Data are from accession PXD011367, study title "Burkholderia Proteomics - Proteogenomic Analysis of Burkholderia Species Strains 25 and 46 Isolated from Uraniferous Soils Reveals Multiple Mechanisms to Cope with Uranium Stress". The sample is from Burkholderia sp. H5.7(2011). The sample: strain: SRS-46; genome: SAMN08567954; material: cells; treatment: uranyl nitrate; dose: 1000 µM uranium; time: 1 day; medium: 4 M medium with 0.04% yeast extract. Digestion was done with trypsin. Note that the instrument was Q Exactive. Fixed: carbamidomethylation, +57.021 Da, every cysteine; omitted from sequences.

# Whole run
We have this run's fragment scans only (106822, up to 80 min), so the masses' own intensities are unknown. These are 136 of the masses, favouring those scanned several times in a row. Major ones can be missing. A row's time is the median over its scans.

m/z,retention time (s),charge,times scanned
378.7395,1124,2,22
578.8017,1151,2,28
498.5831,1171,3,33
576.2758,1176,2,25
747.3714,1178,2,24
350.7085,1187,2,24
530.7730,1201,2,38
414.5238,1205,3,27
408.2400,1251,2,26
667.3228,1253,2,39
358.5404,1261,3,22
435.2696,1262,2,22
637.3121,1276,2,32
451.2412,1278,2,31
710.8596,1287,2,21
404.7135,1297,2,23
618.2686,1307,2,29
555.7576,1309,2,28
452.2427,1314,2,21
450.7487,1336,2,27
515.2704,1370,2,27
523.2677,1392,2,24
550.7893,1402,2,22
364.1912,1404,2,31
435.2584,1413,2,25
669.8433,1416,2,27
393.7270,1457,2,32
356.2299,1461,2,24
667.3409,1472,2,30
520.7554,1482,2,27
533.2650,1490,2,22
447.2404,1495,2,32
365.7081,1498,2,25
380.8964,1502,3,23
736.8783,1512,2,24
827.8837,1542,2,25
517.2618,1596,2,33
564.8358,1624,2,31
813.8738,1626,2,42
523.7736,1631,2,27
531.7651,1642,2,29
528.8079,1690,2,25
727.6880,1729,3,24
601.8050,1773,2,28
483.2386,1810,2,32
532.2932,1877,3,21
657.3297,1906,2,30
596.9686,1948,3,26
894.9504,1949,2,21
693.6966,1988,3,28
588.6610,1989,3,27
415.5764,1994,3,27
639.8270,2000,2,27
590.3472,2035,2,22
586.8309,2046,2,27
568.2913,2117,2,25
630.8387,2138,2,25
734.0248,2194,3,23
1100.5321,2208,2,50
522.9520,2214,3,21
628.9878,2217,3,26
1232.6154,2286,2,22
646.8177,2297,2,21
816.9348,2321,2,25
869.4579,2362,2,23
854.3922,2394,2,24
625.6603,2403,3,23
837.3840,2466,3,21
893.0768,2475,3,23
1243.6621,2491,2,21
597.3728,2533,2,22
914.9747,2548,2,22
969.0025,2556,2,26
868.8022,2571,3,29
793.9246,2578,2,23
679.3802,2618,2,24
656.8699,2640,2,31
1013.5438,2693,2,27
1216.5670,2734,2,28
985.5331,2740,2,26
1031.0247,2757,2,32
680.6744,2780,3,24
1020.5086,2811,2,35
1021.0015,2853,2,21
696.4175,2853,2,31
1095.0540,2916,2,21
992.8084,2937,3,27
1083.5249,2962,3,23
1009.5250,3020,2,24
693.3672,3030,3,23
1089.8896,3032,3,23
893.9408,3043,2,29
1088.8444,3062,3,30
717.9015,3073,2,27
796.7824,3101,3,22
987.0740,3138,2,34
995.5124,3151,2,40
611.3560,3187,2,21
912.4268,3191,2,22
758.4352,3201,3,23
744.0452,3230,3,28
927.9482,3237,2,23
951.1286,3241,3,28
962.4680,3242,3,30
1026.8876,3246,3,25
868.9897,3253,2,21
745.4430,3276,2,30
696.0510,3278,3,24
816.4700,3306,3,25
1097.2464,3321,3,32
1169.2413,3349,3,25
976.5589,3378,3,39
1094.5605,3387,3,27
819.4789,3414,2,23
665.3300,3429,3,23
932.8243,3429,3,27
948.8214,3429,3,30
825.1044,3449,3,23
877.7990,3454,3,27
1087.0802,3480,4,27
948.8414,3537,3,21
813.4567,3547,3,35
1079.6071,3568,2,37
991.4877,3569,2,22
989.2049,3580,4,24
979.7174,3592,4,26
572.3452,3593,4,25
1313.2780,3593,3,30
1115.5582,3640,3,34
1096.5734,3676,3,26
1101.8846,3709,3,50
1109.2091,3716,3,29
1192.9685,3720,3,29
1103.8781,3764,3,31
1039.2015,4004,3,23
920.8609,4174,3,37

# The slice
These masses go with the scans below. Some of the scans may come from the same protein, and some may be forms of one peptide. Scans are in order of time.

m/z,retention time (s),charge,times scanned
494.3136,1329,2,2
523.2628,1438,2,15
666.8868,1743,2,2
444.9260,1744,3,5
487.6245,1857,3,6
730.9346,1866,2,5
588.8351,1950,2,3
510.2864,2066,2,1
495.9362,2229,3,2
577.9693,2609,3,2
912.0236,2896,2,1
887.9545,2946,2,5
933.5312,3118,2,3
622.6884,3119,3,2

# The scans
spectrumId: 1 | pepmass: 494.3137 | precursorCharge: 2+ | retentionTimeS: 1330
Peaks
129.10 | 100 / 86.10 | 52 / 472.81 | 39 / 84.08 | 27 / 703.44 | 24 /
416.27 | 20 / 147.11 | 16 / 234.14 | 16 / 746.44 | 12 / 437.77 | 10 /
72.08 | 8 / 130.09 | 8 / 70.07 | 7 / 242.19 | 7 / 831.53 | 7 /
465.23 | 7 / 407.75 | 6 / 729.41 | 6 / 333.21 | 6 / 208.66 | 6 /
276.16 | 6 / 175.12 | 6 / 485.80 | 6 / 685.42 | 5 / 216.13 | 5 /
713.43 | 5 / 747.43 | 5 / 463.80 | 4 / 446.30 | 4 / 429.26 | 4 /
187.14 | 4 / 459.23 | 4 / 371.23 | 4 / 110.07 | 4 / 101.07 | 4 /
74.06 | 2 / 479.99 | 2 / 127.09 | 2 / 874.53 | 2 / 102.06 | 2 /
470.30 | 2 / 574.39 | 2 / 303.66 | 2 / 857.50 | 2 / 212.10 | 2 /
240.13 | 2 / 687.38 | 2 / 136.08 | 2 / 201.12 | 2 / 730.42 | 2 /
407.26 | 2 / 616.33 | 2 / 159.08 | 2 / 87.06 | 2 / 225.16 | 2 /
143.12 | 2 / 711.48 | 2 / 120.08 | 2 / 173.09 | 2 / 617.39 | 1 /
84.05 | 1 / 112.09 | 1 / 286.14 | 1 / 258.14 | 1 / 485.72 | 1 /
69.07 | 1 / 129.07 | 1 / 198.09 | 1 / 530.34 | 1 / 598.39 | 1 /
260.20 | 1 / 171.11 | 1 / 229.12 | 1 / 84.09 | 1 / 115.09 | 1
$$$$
Explained peaks:
m/z 129.10: y1-H2O+
m/z 86.10: imm(L/I)
m/z 84.08: imm(K-NH3)
m/z 147.11: y1+
m/z 234.14: y2+
m/z 746.44: y6+
m/z 437.77: y7++
m/z 72.08: imm(V)
m/z 130.09: y1-NH3+
m/z 242.19: b2+
m/z 729.41: y6-NH3+
m/z 333.21: y3+
m/z 485.80: precursor-NH3++
m/z 216.13: y2-H2O+
m/z 446.30: y4+
m/z 429.26: y7-NH3++
m/z 371.23: b3+
m/z 874.53: y7+
m/z 102.06: imm(E)
m/z 857.50: y7-NH3+
m/z 225.16: b2-NH3+
m/z 617.39: y5+
m/z 84.05: imm(E-H2O)
Assignment: IKEK(carb)LVSK - 60%; alternatively (carb)-IKEKLVSK - 25%

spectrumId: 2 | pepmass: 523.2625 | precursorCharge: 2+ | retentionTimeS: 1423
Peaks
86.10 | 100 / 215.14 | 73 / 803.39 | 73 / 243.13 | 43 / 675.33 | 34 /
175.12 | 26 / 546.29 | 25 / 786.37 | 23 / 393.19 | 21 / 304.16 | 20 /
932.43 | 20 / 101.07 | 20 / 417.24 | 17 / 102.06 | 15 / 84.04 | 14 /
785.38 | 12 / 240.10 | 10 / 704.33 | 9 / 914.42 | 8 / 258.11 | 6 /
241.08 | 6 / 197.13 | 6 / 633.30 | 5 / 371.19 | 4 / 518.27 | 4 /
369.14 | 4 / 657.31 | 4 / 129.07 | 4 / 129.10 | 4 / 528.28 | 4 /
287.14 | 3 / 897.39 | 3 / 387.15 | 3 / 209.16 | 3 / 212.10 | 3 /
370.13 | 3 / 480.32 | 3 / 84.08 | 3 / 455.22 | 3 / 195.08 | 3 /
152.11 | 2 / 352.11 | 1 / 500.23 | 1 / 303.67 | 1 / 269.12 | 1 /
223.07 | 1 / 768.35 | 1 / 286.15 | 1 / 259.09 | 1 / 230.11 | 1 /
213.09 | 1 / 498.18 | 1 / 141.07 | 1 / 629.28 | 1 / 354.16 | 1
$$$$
Explained peaks:
m/z 86.10: imm(L/I)
m/z 215.14: a2+
m/z 803.39: y6+
m/z 243.13: b2+
m/z 675.33: y5+
m/z 175.12: y1+
m/z 546.29: y4+
m/z 786.37: y6-NH3+
m/z 393.19: y6-H2O++
m/z 304.16: y2+
m/z 932.43: y7+
m/z 101.07: imm(Q)
m/z 417.24: y3+
m/z 102.06: imm(E)
m/z 84.04: imm(E-H2O)
m/z 785.38: y6-H2O+
m/z 240.10: internal EQ-H2O
m/z 914.42: y7-H2O+
m/z 258.11: internal EQ
m/z 241.08: internal EE-H2O
m/z 371.19: b3+
m/z 369.14: internal EQE-H2O
m/z 657.31: y5-H2O+
m/z 528.28: y4-H2O+
m/z 287.14: y2-NH3+
m/z 387.15: internal EQE
m/z 500.23: b4+
m/z 286.15: y2-H2O+
m/z 259.09: internal EE
m/z 230.11: internal EQ-CO
m/z 629.28: b5+
m/z 354.16: b3-NH3+
Assignment: LEQEEIER - 99%

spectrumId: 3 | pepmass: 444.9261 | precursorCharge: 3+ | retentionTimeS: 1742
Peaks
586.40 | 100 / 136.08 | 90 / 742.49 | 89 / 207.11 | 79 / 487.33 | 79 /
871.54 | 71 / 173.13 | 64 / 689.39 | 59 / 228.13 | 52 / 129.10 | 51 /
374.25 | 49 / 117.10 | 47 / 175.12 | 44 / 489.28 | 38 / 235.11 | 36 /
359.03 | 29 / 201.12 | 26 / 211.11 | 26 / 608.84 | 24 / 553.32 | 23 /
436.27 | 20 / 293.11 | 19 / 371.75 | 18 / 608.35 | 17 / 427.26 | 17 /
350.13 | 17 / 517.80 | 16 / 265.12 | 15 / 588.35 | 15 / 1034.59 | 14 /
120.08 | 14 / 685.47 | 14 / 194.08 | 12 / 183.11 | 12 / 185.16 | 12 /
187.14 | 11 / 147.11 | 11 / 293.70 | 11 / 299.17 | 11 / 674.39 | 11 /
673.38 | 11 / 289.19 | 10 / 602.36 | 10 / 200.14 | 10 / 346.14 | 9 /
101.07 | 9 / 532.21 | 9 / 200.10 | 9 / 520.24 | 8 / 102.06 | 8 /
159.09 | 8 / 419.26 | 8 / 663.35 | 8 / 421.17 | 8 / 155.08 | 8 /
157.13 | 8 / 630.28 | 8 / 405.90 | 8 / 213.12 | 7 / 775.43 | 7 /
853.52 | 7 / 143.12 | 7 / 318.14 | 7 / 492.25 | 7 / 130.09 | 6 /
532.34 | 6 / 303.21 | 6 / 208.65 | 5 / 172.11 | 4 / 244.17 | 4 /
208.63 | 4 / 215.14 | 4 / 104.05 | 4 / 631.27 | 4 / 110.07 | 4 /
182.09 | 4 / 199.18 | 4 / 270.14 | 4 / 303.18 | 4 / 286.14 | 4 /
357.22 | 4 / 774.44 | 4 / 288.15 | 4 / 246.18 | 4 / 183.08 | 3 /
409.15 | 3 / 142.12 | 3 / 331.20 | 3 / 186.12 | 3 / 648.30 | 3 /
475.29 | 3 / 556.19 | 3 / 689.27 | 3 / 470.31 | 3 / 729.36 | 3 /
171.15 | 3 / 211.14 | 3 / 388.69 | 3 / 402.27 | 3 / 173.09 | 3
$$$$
Explained peaks:
m/z 586.40: y5+
m/z 136.08: imm(Y)
m/z 742.49: y7+
m/z 207.11: internal AY-CO
m/z 487.33: y4+
m/z 871.54: y8+
m/z 228.13: b2+
m/z 374.25: y3+
m/z 175.12: y1+
m/z 235.11: internal AY
m/z 211.11: b2-NH3+
m/z 608.84: y11-NH3++
m/z 553.32: y10++
m/z 436.27: y8++
m/z 293.11: internal YE
m/z 371.75: y7++
m/z 608.35: y11-H2O++
m/z 427.26: y8-H2O++
m/z 350.13: internal YEG
m/z 517.80: y9++
m/z 265.12: internal YE-CO
m/z 1034.59: y9+
m/z 685.47: y6+
m/z 293.70: y5++
m/z 299.17: b3+
m/z 200.14: a2+
m/z 101.07: imm(Q)
m/z 200.10: internal QA
m/z 102.06: imm(E)
m/z 630.28: b6-H2O+
m/z 853.52: y8-H2O+
m/z 303.21: y2+
m/z 172.11: internal QA-CO
m/z 244.17: y4++
m/z 631.27: b6-NH3+
m/z 286.14: internal EGV
m/z 357.22: y3-NH3+
m/z 648.30: b6+
m/z 470.31: y4-NH3+
m/z 729.36: b7-H2O+
Assignment: VQAYEGVVIAKR - 99%

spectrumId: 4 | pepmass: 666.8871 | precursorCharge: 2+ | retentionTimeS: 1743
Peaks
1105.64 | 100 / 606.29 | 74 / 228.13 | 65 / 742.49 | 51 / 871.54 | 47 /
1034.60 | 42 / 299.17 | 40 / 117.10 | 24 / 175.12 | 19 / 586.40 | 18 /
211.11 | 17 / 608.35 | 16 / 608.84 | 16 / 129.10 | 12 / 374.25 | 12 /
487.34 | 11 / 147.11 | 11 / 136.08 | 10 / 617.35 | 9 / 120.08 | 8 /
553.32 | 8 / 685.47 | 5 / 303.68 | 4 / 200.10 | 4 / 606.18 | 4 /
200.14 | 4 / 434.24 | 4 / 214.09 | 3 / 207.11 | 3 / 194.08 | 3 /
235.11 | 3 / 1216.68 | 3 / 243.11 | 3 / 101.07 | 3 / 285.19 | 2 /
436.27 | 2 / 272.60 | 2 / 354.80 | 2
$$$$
The same neutral mass as scan 3, in a different charge state and at about the same time. Shared peaks include scan 3's y4+, y5+, y6+, y7+, y8+, y8++, y9+ and y10++.
Explained peaks:
m/z 1105.64: y10+
m/z 228.13: b2+
m/z 742.49: y7+
m/z 871.54: y8+
m/z 1034.60: y9+
m/z 299.17: b3+
m/z 175.12: y1+
m/z 586.40: y5+
m/z 211.11: b2-NH3+
m/z 608.35: y11-H2O++
m/z 608.84: y11-NH3++
m/z 374.25: y3+
m/z 487.34: y4+
m/z 136.08: imm(Y)
m/z 617.35: y11++
m/z 553.32: y10++
m/z 685.47: y6+
m/z 200.10: internal QA
m/z 200.14: a2+
m/z 207.11: internal AY-CO
m/z 235.11: internal AY
m/z 101.07: imm(Q)
m/z 436.27: y8++
Assignment: VQAYEGVVIAKR - 99%

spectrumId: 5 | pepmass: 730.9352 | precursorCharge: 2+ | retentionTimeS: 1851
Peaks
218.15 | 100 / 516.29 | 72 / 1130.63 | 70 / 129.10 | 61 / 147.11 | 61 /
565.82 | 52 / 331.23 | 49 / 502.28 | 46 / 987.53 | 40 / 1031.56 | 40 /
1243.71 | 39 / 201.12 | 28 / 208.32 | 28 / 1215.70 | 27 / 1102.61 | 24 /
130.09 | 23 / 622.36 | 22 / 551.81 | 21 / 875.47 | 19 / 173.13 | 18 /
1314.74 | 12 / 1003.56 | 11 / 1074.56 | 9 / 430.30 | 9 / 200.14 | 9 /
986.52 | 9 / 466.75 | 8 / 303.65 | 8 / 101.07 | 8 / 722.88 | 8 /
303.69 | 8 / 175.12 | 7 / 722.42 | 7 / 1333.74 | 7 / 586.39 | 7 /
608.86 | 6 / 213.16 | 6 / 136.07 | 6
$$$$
Explained peaks:
m/z 218.15: y2+
m/z 516.29: b9++
m/z 1130.63: b10+
m/z 129.10: y1-H2O+
m/z 147.11: y1+
m/z 565.82: b10++
m/z 331.23: y3+
m/z 1031.56: b9+
m/z 1243.71: b11+
m/z 201.12: y2-NH3+
m/z 130.09: y1-NH3+
m/z 622.36: b11++
m/z 875.47: b7+
m/z 1314.74: b12+
m/z 1003.56: a9+
m/z 430.30: y4+
m/z 200.14: y2-H2O+
m/z 466.75: b8++
m/z 101.07: imm(Q)
m/z 722.42: precursor-NH3++
m/z 586.39: y6+
m/z 213.16: internal VI
m/z 136.07: imm(Y)
Assignment: KRVQAYEGVVIAK - 99%

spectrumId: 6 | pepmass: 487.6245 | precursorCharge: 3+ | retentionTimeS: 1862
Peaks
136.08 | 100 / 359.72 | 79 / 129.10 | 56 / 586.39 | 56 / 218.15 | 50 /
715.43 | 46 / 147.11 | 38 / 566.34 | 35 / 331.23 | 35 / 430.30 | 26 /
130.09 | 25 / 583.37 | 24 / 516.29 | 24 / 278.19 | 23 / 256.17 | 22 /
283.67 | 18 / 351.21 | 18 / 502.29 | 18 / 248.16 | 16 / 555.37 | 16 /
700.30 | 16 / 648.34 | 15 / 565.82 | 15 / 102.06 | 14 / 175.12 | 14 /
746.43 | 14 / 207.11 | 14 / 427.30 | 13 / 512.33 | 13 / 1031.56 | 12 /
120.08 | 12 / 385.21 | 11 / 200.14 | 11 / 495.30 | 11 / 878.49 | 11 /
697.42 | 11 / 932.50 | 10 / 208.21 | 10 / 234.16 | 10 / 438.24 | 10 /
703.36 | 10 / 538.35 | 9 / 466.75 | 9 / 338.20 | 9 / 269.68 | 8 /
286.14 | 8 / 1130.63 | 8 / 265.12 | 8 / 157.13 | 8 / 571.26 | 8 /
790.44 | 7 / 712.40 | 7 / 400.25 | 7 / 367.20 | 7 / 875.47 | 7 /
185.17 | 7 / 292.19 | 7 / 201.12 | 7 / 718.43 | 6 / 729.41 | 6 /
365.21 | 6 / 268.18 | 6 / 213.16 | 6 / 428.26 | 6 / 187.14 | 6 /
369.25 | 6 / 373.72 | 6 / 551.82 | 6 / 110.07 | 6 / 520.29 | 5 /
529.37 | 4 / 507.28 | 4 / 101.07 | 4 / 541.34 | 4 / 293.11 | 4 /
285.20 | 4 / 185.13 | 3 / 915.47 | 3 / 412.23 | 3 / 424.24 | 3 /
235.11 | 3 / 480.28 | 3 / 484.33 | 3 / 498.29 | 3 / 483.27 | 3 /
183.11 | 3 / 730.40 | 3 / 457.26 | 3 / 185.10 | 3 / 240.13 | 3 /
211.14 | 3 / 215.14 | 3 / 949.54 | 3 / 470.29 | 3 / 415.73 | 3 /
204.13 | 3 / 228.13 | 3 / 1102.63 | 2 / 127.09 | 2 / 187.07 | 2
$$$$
Same neutral mass as scan 5, in a different charge state and at about the same time. Shared peaks include that scan's b9++, b10+, b10++, y1+, y2+, y3+, y4+ and y6+.
Explained peaks:
m/z 136.08: imm(Y)
m/z 129.10: y1-H2O+
m/z 586.39: y6+
m/z 218.15: y2+
m/z 715.43: y7+
m/z 147.11: y1+
m/z 566.34: b5-NH3+
m/z 331.23: y3+
m/z 430.30: y4+
m/z 130.09: y1-NH3+
m/z 583.37: b5+
m/z 516.29: b9++
m/z 256.17: internal GVV
m/z 283.67: b5-NH3++
m/z 248.16: b4-NH3++
m/z 555.37: a5+
m/z 565.82: b10++
m/z 102.06: imm(E)
m/z 746.43: b6+
m/z 207.11: internal AY-CO
m/z 512.33: b4+
m/z 1031.56: b9+
m/z 385.21: internal EGVV
m/z 200.14: y2-H2O+
m/z 495.30: b4-NH3+
m/z 878.49: y8+
m/z 697.42: y7-H2O+
m/z 932.50: b8+
m/z 438.24: b7++
m/z 466.75: b8++
m/z 286.14: internal EGV
m/z 1130.63: b10+
m/z 265.12: internal YE-CO
m/z 157.13: internal IA-CO
m/z 875.47: b7+
m/z 185.17: internal VI-CO
m/z 292.19: b5++
m/z 201.12: y2-NH3+
m/z 718.43: a6+
m/z 729.41: b6-NH3+
m/z 365.21: b6-NH3++
m/z 268.18: b2-NH3+
m/z 213.16: internal VI
m/z 369.25: internal GVVI
m/z 373.72: b6++
m/z 529.37: y5+
m/z 507.28: b9-H2O++
m/z 101.07: imm(Q)
m/z 293.11: internal YE
m/z 285.20: b2+
m/z 185.13: internal IA
m/z 915.47: b8-NH3+
m/z 235.11: internal AY
m/z 484.33: a4+
m/z 949.54: y9+
m/z 228.13: internal VQ
m/z 1102.63: a10+
m/z 187.07: internal EG
Assignment: KRVQAYEGVVIAK - 99%

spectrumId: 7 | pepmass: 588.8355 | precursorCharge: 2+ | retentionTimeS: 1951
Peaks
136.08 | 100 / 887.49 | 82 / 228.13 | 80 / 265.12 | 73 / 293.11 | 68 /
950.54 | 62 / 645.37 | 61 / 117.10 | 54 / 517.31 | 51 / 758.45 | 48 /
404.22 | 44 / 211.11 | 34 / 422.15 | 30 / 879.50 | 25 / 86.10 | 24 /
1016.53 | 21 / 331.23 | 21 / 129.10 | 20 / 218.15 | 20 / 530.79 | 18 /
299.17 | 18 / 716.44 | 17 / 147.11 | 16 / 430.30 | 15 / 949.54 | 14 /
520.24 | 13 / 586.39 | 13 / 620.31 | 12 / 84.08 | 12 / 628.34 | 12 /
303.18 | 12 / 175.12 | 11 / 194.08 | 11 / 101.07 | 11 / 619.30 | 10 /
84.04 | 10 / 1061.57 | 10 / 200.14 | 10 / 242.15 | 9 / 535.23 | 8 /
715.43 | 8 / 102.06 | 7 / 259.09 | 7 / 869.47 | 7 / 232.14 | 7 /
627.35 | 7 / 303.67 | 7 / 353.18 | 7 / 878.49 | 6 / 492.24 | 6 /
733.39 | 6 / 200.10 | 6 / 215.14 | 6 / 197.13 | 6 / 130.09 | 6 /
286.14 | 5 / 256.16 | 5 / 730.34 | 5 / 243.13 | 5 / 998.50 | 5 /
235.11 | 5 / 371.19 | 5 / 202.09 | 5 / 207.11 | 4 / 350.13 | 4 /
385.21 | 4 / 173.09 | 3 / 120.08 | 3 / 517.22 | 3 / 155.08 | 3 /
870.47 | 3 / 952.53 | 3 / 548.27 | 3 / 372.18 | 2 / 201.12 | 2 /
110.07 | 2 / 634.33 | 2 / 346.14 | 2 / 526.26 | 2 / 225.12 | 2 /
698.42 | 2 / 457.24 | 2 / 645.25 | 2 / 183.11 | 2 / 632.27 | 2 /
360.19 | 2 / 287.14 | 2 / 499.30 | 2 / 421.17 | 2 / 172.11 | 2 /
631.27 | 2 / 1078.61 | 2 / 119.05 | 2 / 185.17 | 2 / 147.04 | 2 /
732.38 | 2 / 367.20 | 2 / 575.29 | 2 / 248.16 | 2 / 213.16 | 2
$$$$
Compared with scan 3, this peptide measures about 156.10 Da lighter. Recurring here: scan 3's b2+ and b3+. Moved by the same mass: scan 3's y2+ to 147.11 (y1+ here), y3+ to 218.15 (y2+ here), y4+ to 331.23 (y3+ here), y5+ to 430.30 (y4+ here), y7+ to 586.39 (y6+ here).
Explained peaks:
m/z 136.08: imm(Y)
m/z 228.13: b2+
m/z 211.11: b2-NH3+
m/z 86.10: imm(L/I)
m/z 331.23: y3+
m/z 129.10: y1-H2O+
m/z 218.15: y2+
m/z 299.17: b3+
m/z 147.11: y1+
m/z 430.30: y4+
m/z 949.54: y9+
m/z 586.39: y6+
m/z 84.08: imm(K-NH3)
m/z 101.07: imm(Q)
m/z 84.04: imm(E-H2O)
m/z 200.14: a2+
m/z 715.43: y7+
m/z 102.06: imm(E)
m/z 878.49: y8+
m/z 130.09: y1-NH3+
m/z 286.14: internal EGV
m/z 256.16: internal GVV
m/z 730.34: b7-NH3+
m/z 350.13: internal YEG
m/z 385.21: internal EGVV
m/z 201.12: y2-NH3+
m/z 631.27: b6-NH3+
Assignment: VQAYEGVVIAK - 99%

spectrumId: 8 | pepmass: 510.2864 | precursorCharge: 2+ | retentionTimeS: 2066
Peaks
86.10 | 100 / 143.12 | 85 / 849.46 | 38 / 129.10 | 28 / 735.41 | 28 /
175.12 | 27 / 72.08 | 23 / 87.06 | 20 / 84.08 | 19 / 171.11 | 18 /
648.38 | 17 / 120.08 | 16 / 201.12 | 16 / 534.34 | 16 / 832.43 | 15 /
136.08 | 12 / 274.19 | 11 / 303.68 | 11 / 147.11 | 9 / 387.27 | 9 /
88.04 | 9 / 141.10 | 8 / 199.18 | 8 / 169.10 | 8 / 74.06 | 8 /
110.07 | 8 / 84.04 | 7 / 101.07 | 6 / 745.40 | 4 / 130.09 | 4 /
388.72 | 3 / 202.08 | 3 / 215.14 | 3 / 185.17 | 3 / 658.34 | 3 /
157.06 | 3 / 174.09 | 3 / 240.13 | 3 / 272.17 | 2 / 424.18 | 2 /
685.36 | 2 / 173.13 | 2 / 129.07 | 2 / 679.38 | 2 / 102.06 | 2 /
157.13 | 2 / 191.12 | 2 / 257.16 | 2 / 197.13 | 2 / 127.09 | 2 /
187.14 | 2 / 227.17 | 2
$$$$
Explained peaks:
m/z 86.10: imm(L/I)
m/z 143.12: a2+
m/z 849.46: y7+
m/z 735.41: y6+
m/z 175.12: y1+
m/z 72.08: imm(V)
m/z 87.06: imm(N)
m/z 171.11: b2+
m/z 648.38: y5+
m/z 120.08: imm(F)
m/z 534.34: y4+
m/z 832.43: y7-NH3+
m/z 274.19: y2+
m/z 387.27: y3+
m/z 202.08: internal NS
m/z 174.09: internal NS-CO
m/z 257.16: a3+
Assignment: GLNSNFIVR - 99%

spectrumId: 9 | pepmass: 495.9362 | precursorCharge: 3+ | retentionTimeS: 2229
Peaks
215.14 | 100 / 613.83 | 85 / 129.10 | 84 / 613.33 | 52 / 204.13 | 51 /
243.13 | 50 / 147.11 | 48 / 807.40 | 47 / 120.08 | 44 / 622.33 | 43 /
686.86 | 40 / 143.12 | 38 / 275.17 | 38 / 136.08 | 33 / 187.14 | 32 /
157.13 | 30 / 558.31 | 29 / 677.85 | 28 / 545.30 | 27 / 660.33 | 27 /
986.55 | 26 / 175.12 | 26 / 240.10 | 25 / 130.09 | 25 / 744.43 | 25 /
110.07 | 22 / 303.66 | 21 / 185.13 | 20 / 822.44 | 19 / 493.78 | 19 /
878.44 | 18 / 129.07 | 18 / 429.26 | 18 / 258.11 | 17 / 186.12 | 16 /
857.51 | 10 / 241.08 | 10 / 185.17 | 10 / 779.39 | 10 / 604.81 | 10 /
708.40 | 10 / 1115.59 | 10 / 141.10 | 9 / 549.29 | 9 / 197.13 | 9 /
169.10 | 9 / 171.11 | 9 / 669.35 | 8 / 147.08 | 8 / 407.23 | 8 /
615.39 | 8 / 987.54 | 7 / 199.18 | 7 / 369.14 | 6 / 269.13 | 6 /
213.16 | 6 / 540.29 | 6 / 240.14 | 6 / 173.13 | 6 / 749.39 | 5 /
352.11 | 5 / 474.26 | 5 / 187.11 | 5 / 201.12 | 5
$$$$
Against scan 2, the neutral mass is about 440.28 Da heavier. The peaks in common include that scan's b2+. Moved by the same mass: scan 2's y1+ to 615.39 (y6+ here), y2+ to 744.43 (y7+ here), y3+ to 857.51 (y8+ here), y4+ to 986.55 (y9+ here), y5+ to 1115.59 (y10+ here).
Explained peaks:
m/z 215.14: a2+
m/z 613.83: y11-NH3++
m/z 129.10: y1-H2O+
m/z 613.33: y11-H2O++
m/z 204.13: y2+
m/z 243.13: b2+
m/z 147.11: y1+
m/z 622.33: y11++
m/z 686.86: y12++
m/z 275.17: y3+
m/z 558.31: y10++
m/z 677.85: y12-H2O++
m/z 986.55: y9+
m/z 240.10: internal EQ-H2O
m/z 130.09: y1-NH3+
m/z 744.43: y7+
m/z 493.78: y9++
m/z 129.07: internal AG
m/z 429.26: y8++
m/z 258.11: internal EQ
m/z 186.12: y2-H2O+
m/z 857.51: y8+
m/z 1115.59: y10+
m/z 549.29: y10-H2O++
m/z 615.39: y6+
m/z 187.11: y2-NH3+
Assignment: LEQEEIERALAGK - 99%
Looks chimeric with: LAFDADLAR, 2+, precursor 496.27. Ions: y1+ 175.12, b2+ 185.13, y4+ 474.26, y5+ 545.30, y6+ 660.33, y7+ 807.40, y8+ 878.44

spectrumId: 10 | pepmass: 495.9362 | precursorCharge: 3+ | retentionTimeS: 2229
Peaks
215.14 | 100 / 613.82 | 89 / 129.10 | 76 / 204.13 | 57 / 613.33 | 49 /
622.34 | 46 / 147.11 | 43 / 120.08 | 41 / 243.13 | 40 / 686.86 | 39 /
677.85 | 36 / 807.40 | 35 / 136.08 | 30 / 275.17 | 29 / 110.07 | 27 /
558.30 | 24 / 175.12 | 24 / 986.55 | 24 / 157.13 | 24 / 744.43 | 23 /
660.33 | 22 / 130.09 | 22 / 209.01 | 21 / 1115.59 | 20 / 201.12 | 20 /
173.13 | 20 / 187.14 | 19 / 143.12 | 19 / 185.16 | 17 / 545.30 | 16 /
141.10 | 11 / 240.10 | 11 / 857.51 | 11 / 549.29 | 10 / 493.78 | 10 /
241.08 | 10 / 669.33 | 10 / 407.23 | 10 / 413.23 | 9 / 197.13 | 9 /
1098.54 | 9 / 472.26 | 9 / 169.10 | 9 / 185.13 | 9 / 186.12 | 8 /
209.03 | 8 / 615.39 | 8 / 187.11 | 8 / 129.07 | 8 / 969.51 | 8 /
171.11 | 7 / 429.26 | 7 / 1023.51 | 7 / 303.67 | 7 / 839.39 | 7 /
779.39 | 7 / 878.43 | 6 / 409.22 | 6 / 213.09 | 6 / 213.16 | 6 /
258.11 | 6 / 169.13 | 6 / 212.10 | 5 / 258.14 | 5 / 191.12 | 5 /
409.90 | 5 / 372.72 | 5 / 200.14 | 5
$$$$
The same precursor as scan 9 and at about the same time. Recurring here: that scan's y8+, y8++, y9+, y9++, y10+, y10++, y11++ and y12++.
Explained peaks:
m/z 215.14: a2+
m/z 613.82: y11-NH3++
m/z 129.10: y1-H2O+
m/z 204.13: y2+
m/z 613.33: y11-H2O++
m/z 622.34: y11++
m/z 147.11: y1+
m/z 243.13: b2+
m/z 686.86: y12++
m/z 677.85: y12-H2O++
m/z 275.17: y3+
m/z 558.30: y10++
m/z 986.55: y9+
m/z 157.13: internal AL-CO
m/z 744.43: y7+
m/z 130.09: y1-NH3+
m/z 1115.59: y10+
m/z 240.10: internal EQ-H2O
m/z 857.51: y8+
m/z 493.78: y9++
m/z 1098.54: b9+
m/z 185.13: internal AL
m/z 186.12: y2-H2O+
m/z 615.39: y6+
m/z 187.11: y2-NH3+
m/z 129.07: internal AG
m/z 429.26: y8++
m/z 258.11: internal EQ
m/z 258.14: y3-NH3+
m/z 372.72: y7++
Assignment: LEQEEIERALAGK - 99%

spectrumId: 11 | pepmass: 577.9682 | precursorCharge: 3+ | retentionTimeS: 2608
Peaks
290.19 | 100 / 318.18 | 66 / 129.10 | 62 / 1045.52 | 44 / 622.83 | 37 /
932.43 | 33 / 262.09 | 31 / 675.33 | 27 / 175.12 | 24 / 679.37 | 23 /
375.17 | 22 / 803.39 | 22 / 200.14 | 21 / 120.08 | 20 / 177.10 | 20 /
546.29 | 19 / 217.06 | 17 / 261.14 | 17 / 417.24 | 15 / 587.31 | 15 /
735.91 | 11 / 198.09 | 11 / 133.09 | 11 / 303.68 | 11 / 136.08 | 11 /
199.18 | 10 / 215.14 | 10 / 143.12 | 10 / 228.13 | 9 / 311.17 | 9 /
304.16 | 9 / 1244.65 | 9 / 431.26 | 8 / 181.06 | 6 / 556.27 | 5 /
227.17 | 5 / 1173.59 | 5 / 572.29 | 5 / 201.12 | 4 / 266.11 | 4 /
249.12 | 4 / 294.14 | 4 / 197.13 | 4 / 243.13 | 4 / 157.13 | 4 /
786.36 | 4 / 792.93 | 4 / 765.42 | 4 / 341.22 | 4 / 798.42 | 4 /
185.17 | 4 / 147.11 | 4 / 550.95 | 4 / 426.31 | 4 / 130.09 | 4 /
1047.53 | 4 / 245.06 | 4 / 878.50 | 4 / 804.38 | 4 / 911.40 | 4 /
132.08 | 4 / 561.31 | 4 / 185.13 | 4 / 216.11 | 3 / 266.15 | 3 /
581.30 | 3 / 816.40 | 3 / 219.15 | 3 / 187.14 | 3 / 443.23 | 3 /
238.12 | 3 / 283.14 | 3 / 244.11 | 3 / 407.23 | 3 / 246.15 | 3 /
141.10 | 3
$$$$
Relative to scan 2, the neutral mass is about 686.37 Da heavier. The peaks in common include scan 2's y1+, y2+, y3+, y4+, y5+, y6+ and y7+.
Explained peaks:
m/z 1045.52: y8+
m/z 622.83: y10++
m/z 932.43: y7+
m/z 262.09: b2+
m/z 675.33: y5+
m/z 175.12: y1+
m/z 679.37: y11++
m/z 375.17: b3+
m/z 803.39: y6+
m/z 546.29: y4+
m/z 417.24: y3+
m/z 587.31: y9++
m/z 735.91: y12++
m/z 198.09: b2-CH4SO+
m/z 311.17: b3-CH4SO+
m/z 304.16: y2+
m/z 1244.65: y10+
m/z 572.29: precursor-NH3+++
m/z 786.36: y6-NH3+
m/z 792.93: y13++
m/z 341.22: internal NLI
m/z 426.31: internal LIAK
m/z 245.06: b2-NH3+
Assignment: M(ox)NLIAKLEQEEIER - 99%

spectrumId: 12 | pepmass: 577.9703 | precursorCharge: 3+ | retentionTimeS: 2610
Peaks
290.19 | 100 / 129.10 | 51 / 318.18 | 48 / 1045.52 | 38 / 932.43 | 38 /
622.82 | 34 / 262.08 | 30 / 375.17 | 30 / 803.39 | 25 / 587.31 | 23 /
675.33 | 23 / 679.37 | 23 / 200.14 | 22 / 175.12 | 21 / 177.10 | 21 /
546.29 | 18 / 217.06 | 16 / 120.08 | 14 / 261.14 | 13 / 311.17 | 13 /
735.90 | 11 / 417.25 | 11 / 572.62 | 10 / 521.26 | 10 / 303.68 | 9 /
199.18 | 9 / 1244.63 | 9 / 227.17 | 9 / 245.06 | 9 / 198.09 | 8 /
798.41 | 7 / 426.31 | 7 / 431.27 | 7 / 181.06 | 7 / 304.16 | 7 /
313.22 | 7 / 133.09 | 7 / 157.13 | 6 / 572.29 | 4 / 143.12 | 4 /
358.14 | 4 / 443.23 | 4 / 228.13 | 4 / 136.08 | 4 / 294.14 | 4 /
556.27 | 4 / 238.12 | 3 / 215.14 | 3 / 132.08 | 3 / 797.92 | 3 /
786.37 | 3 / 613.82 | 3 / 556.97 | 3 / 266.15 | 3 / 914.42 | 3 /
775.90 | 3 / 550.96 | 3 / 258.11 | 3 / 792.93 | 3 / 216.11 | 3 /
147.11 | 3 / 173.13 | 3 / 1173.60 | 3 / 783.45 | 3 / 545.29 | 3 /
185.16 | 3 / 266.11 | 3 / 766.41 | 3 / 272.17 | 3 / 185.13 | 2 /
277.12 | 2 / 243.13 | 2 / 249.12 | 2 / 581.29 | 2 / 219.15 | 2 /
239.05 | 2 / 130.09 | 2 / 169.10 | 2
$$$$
The same precursor as scan 11 and at about the same time. Recurring here: that scan's y7+, y8+, y9++, y10+, y10++, y11++, y12++ and y13++.
Explained peaks:
m/z 1045.52: y8+
m/z 932.43: y7+
m/z 622.82: y10++
m/z 262.08: b2+
m/z 375.17: b3+
m/z 803.39: y6+
m/z 587.31: y9++
m/z 675.33: y5+
m/z 679.37: y11++
m/z 200.14: internal AK
m/z 175.12: y1+
m/z 546.29: y4+
m/z 311.17: b3-CH4SO+
m/z 735.90: y12++
m/z 417.25: y3+
m/z 199.18: internal LI-CO
m/z 1244.63: y10+
m/z 227.17: internal LI
m/z 245.06: b2-NH3+
m/z 198.09: b2-CH4SO+
m/z 426.31: internal LIAK
m/z 304.16: y2+
m/z 313.22: internal IAK
m/z 157.13: internal IA-CO
m/z 572.29: precursor-NH3+++
m/z 358.14: b3-NH3+
m/z 228.13: internal NL
m/z 215.14: internal LE-CO
m/z 786.37: y6-NH3+
m/z 613.82: y10-H2O++
m/z 914.42: y7-H2O+
m/z 258.11: internal EQ
m/z 792.93: y13++
m/z 1173.60: y9+
m/z 783.45: b7-NH3+
m/z 185.13: internal IA
m/z 243.13: internal LE
Assignment: M(ox)NLIAKLEQEEIER - 99%

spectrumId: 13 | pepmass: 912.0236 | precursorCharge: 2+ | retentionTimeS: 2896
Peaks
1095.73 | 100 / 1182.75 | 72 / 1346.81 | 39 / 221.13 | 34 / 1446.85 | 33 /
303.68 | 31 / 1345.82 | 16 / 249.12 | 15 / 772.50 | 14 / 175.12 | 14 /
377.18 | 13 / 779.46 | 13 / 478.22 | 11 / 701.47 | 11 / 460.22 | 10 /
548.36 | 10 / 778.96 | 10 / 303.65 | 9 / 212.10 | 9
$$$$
Explained peaks:
m/z 1095.73: y10+
m/z 1182.75: y11+
m/z 221.13: a2+
m/z 1446.85: y13+
m/z 1345.82: y12+
m/z 249.12: b2+
m/z 772.50: y7+
m/z 175.12: y1+
m/z 377.18: b3+
m/z 779.46: y14-NH3++
m/z 478.22: b4+
m/z 701.47: y6+
m/z 460.22: b4-H2O+
m/z 548.36: y10++
m/z 778.96: y14-H2O++
Assignment: TFQTYSPLLASIVVKR - 99%

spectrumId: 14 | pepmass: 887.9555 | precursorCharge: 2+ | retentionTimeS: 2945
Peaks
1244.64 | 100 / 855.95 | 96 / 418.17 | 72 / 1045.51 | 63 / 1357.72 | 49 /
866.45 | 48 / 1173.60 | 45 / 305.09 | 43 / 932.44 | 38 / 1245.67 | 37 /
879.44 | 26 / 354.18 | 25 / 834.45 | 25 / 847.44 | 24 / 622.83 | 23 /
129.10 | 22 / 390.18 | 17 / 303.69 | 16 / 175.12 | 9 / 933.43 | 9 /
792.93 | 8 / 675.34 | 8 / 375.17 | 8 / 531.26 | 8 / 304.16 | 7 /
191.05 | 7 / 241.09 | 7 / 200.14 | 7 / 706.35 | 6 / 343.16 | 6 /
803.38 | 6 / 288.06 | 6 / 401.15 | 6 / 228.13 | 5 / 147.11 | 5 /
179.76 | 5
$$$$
Compared with scan 12, this peptide measures about 43.01 Da heavier. The peaks in common include scan 12's y5+, y6+, y7+, y8+, y9+, y10+, y10++ and y13++. Shifted by that mass: that scan's b2+ to 305.09, b3+ to 418.17.
Explained peaks:
m/z 1244.64: y10+
m/z 855.95: precursor-CH4SO++
m/z 418.17: b3+
m/z 1045.51: y8+
m/z 1357.72: y11+
m/z 1173.60: y9+
m/z 305.09: b2+
m/z 932.44: y7+
m/z 879.44: precursor-NH3++
m/z 354.18: b3-CH4SO+
m/z 622.83: y10++
m/z 390.18: a3+
m/z 175.12: y1+
m/z 792.93: y13++
m/z 675.34: y5+
m/z 531.26: b4+
m/z 304.16: y2+
m/z 191.05: b1+
m/z 241.09: b2-CH4SO+
m/z 200.14: internal AK
m/z 803.38: y6+
m/z 288.06: b2-NH3+
m/z 401.15: b3-NH3+
m/z 228.13: internal NL
Assignment: (carb)-M(ox)NLIAKLEQEEIER - 90%

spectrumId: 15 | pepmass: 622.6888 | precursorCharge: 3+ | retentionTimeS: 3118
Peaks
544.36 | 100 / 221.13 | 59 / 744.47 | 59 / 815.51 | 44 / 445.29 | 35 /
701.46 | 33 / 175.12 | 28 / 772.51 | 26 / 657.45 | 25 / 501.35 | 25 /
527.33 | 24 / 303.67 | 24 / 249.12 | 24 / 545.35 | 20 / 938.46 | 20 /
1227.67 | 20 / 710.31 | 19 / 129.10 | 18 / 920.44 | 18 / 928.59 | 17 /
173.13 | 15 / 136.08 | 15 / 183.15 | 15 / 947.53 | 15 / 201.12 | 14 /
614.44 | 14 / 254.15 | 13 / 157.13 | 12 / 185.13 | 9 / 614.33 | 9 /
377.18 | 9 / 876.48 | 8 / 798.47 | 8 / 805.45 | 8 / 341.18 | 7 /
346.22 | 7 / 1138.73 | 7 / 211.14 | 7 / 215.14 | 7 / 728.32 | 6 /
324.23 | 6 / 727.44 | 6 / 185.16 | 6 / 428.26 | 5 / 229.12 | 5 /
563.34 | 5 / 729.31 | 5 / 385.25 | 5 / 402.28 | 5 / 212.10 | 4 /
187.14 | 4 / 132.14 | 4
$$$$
Against scan 13, the neutral mass is about 43.01 Da heavier. The peaks in common include scan 13's b2+, b3+ and y1+. Shifted by that mass: that scan's y6+ to 744.47, y7+ to 815.51, y10+ to 1138.73.
Explained peaks:
m/z 544.36: y4+
m/z 221.13: a2+
m/z 744.47: y6+
m/z 815.51: y7+
m/z 445.29: y3+
m/z 175.12: y1+
m/z 657.45: y5+
m/z 527.33: y4-NH3+
m/z 249.12: b2+
m/z 938.46: b8+
m/z 710.31: b6-H2O+
m/z 920.44: b8-H2O+
m/z 928.59: y8+
m/z 173.13: internal SI-CO
m/z 136.08: imm(Y)
m/z 183.15: internal PL-CO
m/z 201.12: internal SI
m/z 157.13: internal LA-CO
m/z 185.13: internal LA
m/z 377.18: b3+
m/z 798.47: y7-NH3+
m/z 346.22: y2+
m/z 1138.73: y10+
m/z 211.14: internal PL
m/z 728.32: b6+
m/z 324.23: internal PLL
m/z 727.44: y6-NH3+
m/z 428.26: y3-NH3+
Assignment: TFQTYSPLLASIVVK(carb)R - 90%

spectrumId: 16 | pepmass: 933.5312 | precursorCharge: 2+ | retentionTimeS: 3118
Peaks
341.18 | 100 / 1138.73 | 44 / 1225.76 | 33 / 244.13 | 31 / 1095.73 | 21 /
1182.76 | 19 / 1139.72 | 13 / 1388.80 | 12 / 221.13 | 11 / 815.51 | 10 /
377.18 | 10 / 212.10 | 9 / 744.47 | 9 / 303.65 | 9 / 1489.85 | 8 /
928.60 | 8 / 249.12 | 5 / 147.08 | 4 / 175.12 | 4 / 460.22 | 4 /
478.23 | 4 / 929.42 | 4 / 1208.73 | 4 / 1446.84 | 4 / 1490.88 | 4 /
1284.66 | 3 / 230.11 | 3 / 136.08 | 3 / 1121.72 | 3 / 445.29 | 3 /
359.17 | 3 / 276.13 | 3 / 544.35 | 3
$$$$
The same neutral mass as scan 15, in a different charge state and at about the same time. The peaks in common include scan 15's b3+, y1+, y3+, y4+, y6+, y7+, y8+ and y10+.
Explained peaks:
m/z 1138.73: y10+
m/z 1225.76: y11+
m/z 221.13: a2+
m/z 815.51: y7+
m/z 377.18: b3+
m/z 212.10: internal QT-H2O
m/z 744.47: y6+
m/z 1489.85: y13+
m/z 928.60: y8+
m/z 249.12: b2+
m/z 175.12: y1+
m/z 460.22: b4-H2O+
m/z 478.23: b4+
m/z 1208.73: y11-NH3+
m/z 230.11: internal QT
m/z 136.08: imm(Y)
m/z 1121.72: y10-NH3+
m/z 445.29: y3+
m/z 359.17: b3-H2O+
m/z 276.13: internal FQ
m/z 544.35: y4+
Assignment: TFQTYSPLLASIVVK(carb)R - 90%

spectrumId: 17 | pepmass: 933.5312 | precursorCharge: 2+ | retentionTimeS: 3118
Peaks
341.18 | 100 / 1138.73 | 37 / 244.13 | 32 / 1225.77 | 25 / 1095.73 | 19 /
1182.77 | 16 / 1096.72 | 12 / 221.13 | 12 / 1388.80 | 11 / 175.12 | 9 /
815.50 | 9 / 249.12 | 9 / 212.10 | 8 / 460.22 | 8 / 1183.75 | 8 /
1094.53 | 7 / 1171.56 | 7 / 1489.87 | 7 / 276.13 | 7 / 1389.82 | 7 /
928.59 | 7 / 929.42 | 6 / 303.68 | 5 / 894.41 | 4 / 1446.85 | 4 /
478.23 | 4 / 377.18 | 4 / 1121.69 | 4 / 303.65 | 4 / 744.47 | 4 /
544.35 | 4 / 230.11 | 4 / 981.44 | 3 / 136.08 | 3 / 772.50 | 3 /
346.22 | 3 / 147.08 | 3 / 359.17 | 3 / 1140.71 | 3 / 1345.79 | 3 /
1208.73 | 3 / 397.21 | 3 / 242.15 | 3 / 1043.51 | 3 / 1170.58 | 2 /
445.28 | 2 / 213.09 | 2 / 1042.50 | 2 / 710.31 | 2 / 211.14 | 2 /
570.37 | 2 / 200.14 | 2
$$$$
Same precursor as scan 16 and at about the same time. Recurring here: scan 16's y3+, y4+, y6+, y7+, y8+, y10+, y11+ and y13+.
Explained peaks:
m/z 1138.73: y10+
m/z 1225.77: y11+
m/z 221.13: a2+
m/z 1388.80: y12+
m/z 175.12: y1+
m/z 815.50: y7+
m/z 249.12: b2+
m/z 460.22: b4-H2O+
m/z 1489.87: y13+
m/z 928.59: y8+
m/z 478.23: b4+
m/z 377.18: b3+
m/z 1121.69: y10-NH3+
m/z 744.47: y6+
m/z 544.35: y4+
m/z 136.08: imm(Y)
m/z 346.22: y2+
m/z 359.17: b3-H2O+
m/z 1208.73: y11-NH3+
m/z 445.28: y3+
m/z 710.31: b6-H2O+
Assignment: TFQTYSPLLASIVVK(carb)R - 90%

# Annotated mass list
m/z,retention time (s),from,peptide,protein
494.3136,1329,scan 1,IKEK(carb)LVSK (site uncertain),rplS
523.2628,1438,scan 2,LEQEEIER,rplS
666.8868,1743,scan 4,VQAYEGVVIAKR,rplS
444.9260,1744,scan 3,VQAYEGVVIAKR,rplS
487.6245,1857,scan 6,KRVQAYEGVVIAK,rplS
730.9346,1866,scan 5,KRVQAYEGVVIAK,rplS
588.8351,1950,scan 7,VQAYEGVVIAK,rplS
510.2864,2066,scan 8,GLNSNFIVR,a variant or close relative of rplS
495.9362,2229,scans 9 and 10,LEQEEIERALAGK,rplS
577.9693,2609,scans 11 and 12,M(ox)NLIAKLEQEEIER,rplS
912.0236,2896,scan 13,TFQTYSPLLASIVVKR,rplS
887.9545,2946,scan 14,(carb)-M(ox)NLIAKLEQEEIER,rplS
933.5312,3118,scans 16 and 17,TFQTYSPLLASIVVK(carb)R,rplS
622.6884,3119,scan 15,TFQTYSPLLASIVVK(carb)R,rplS

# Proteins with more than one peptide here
- Scans 1, 2, 3, 4, 5, 6, 7, 8, 9, 10, 11, 12, 13, 14, 15, 16 and 17: 9 peptides of Large ribosomal subunit protein bL19 (rplS, A0A104HHL0, Burkholderia ubonensis) or of its close relatives.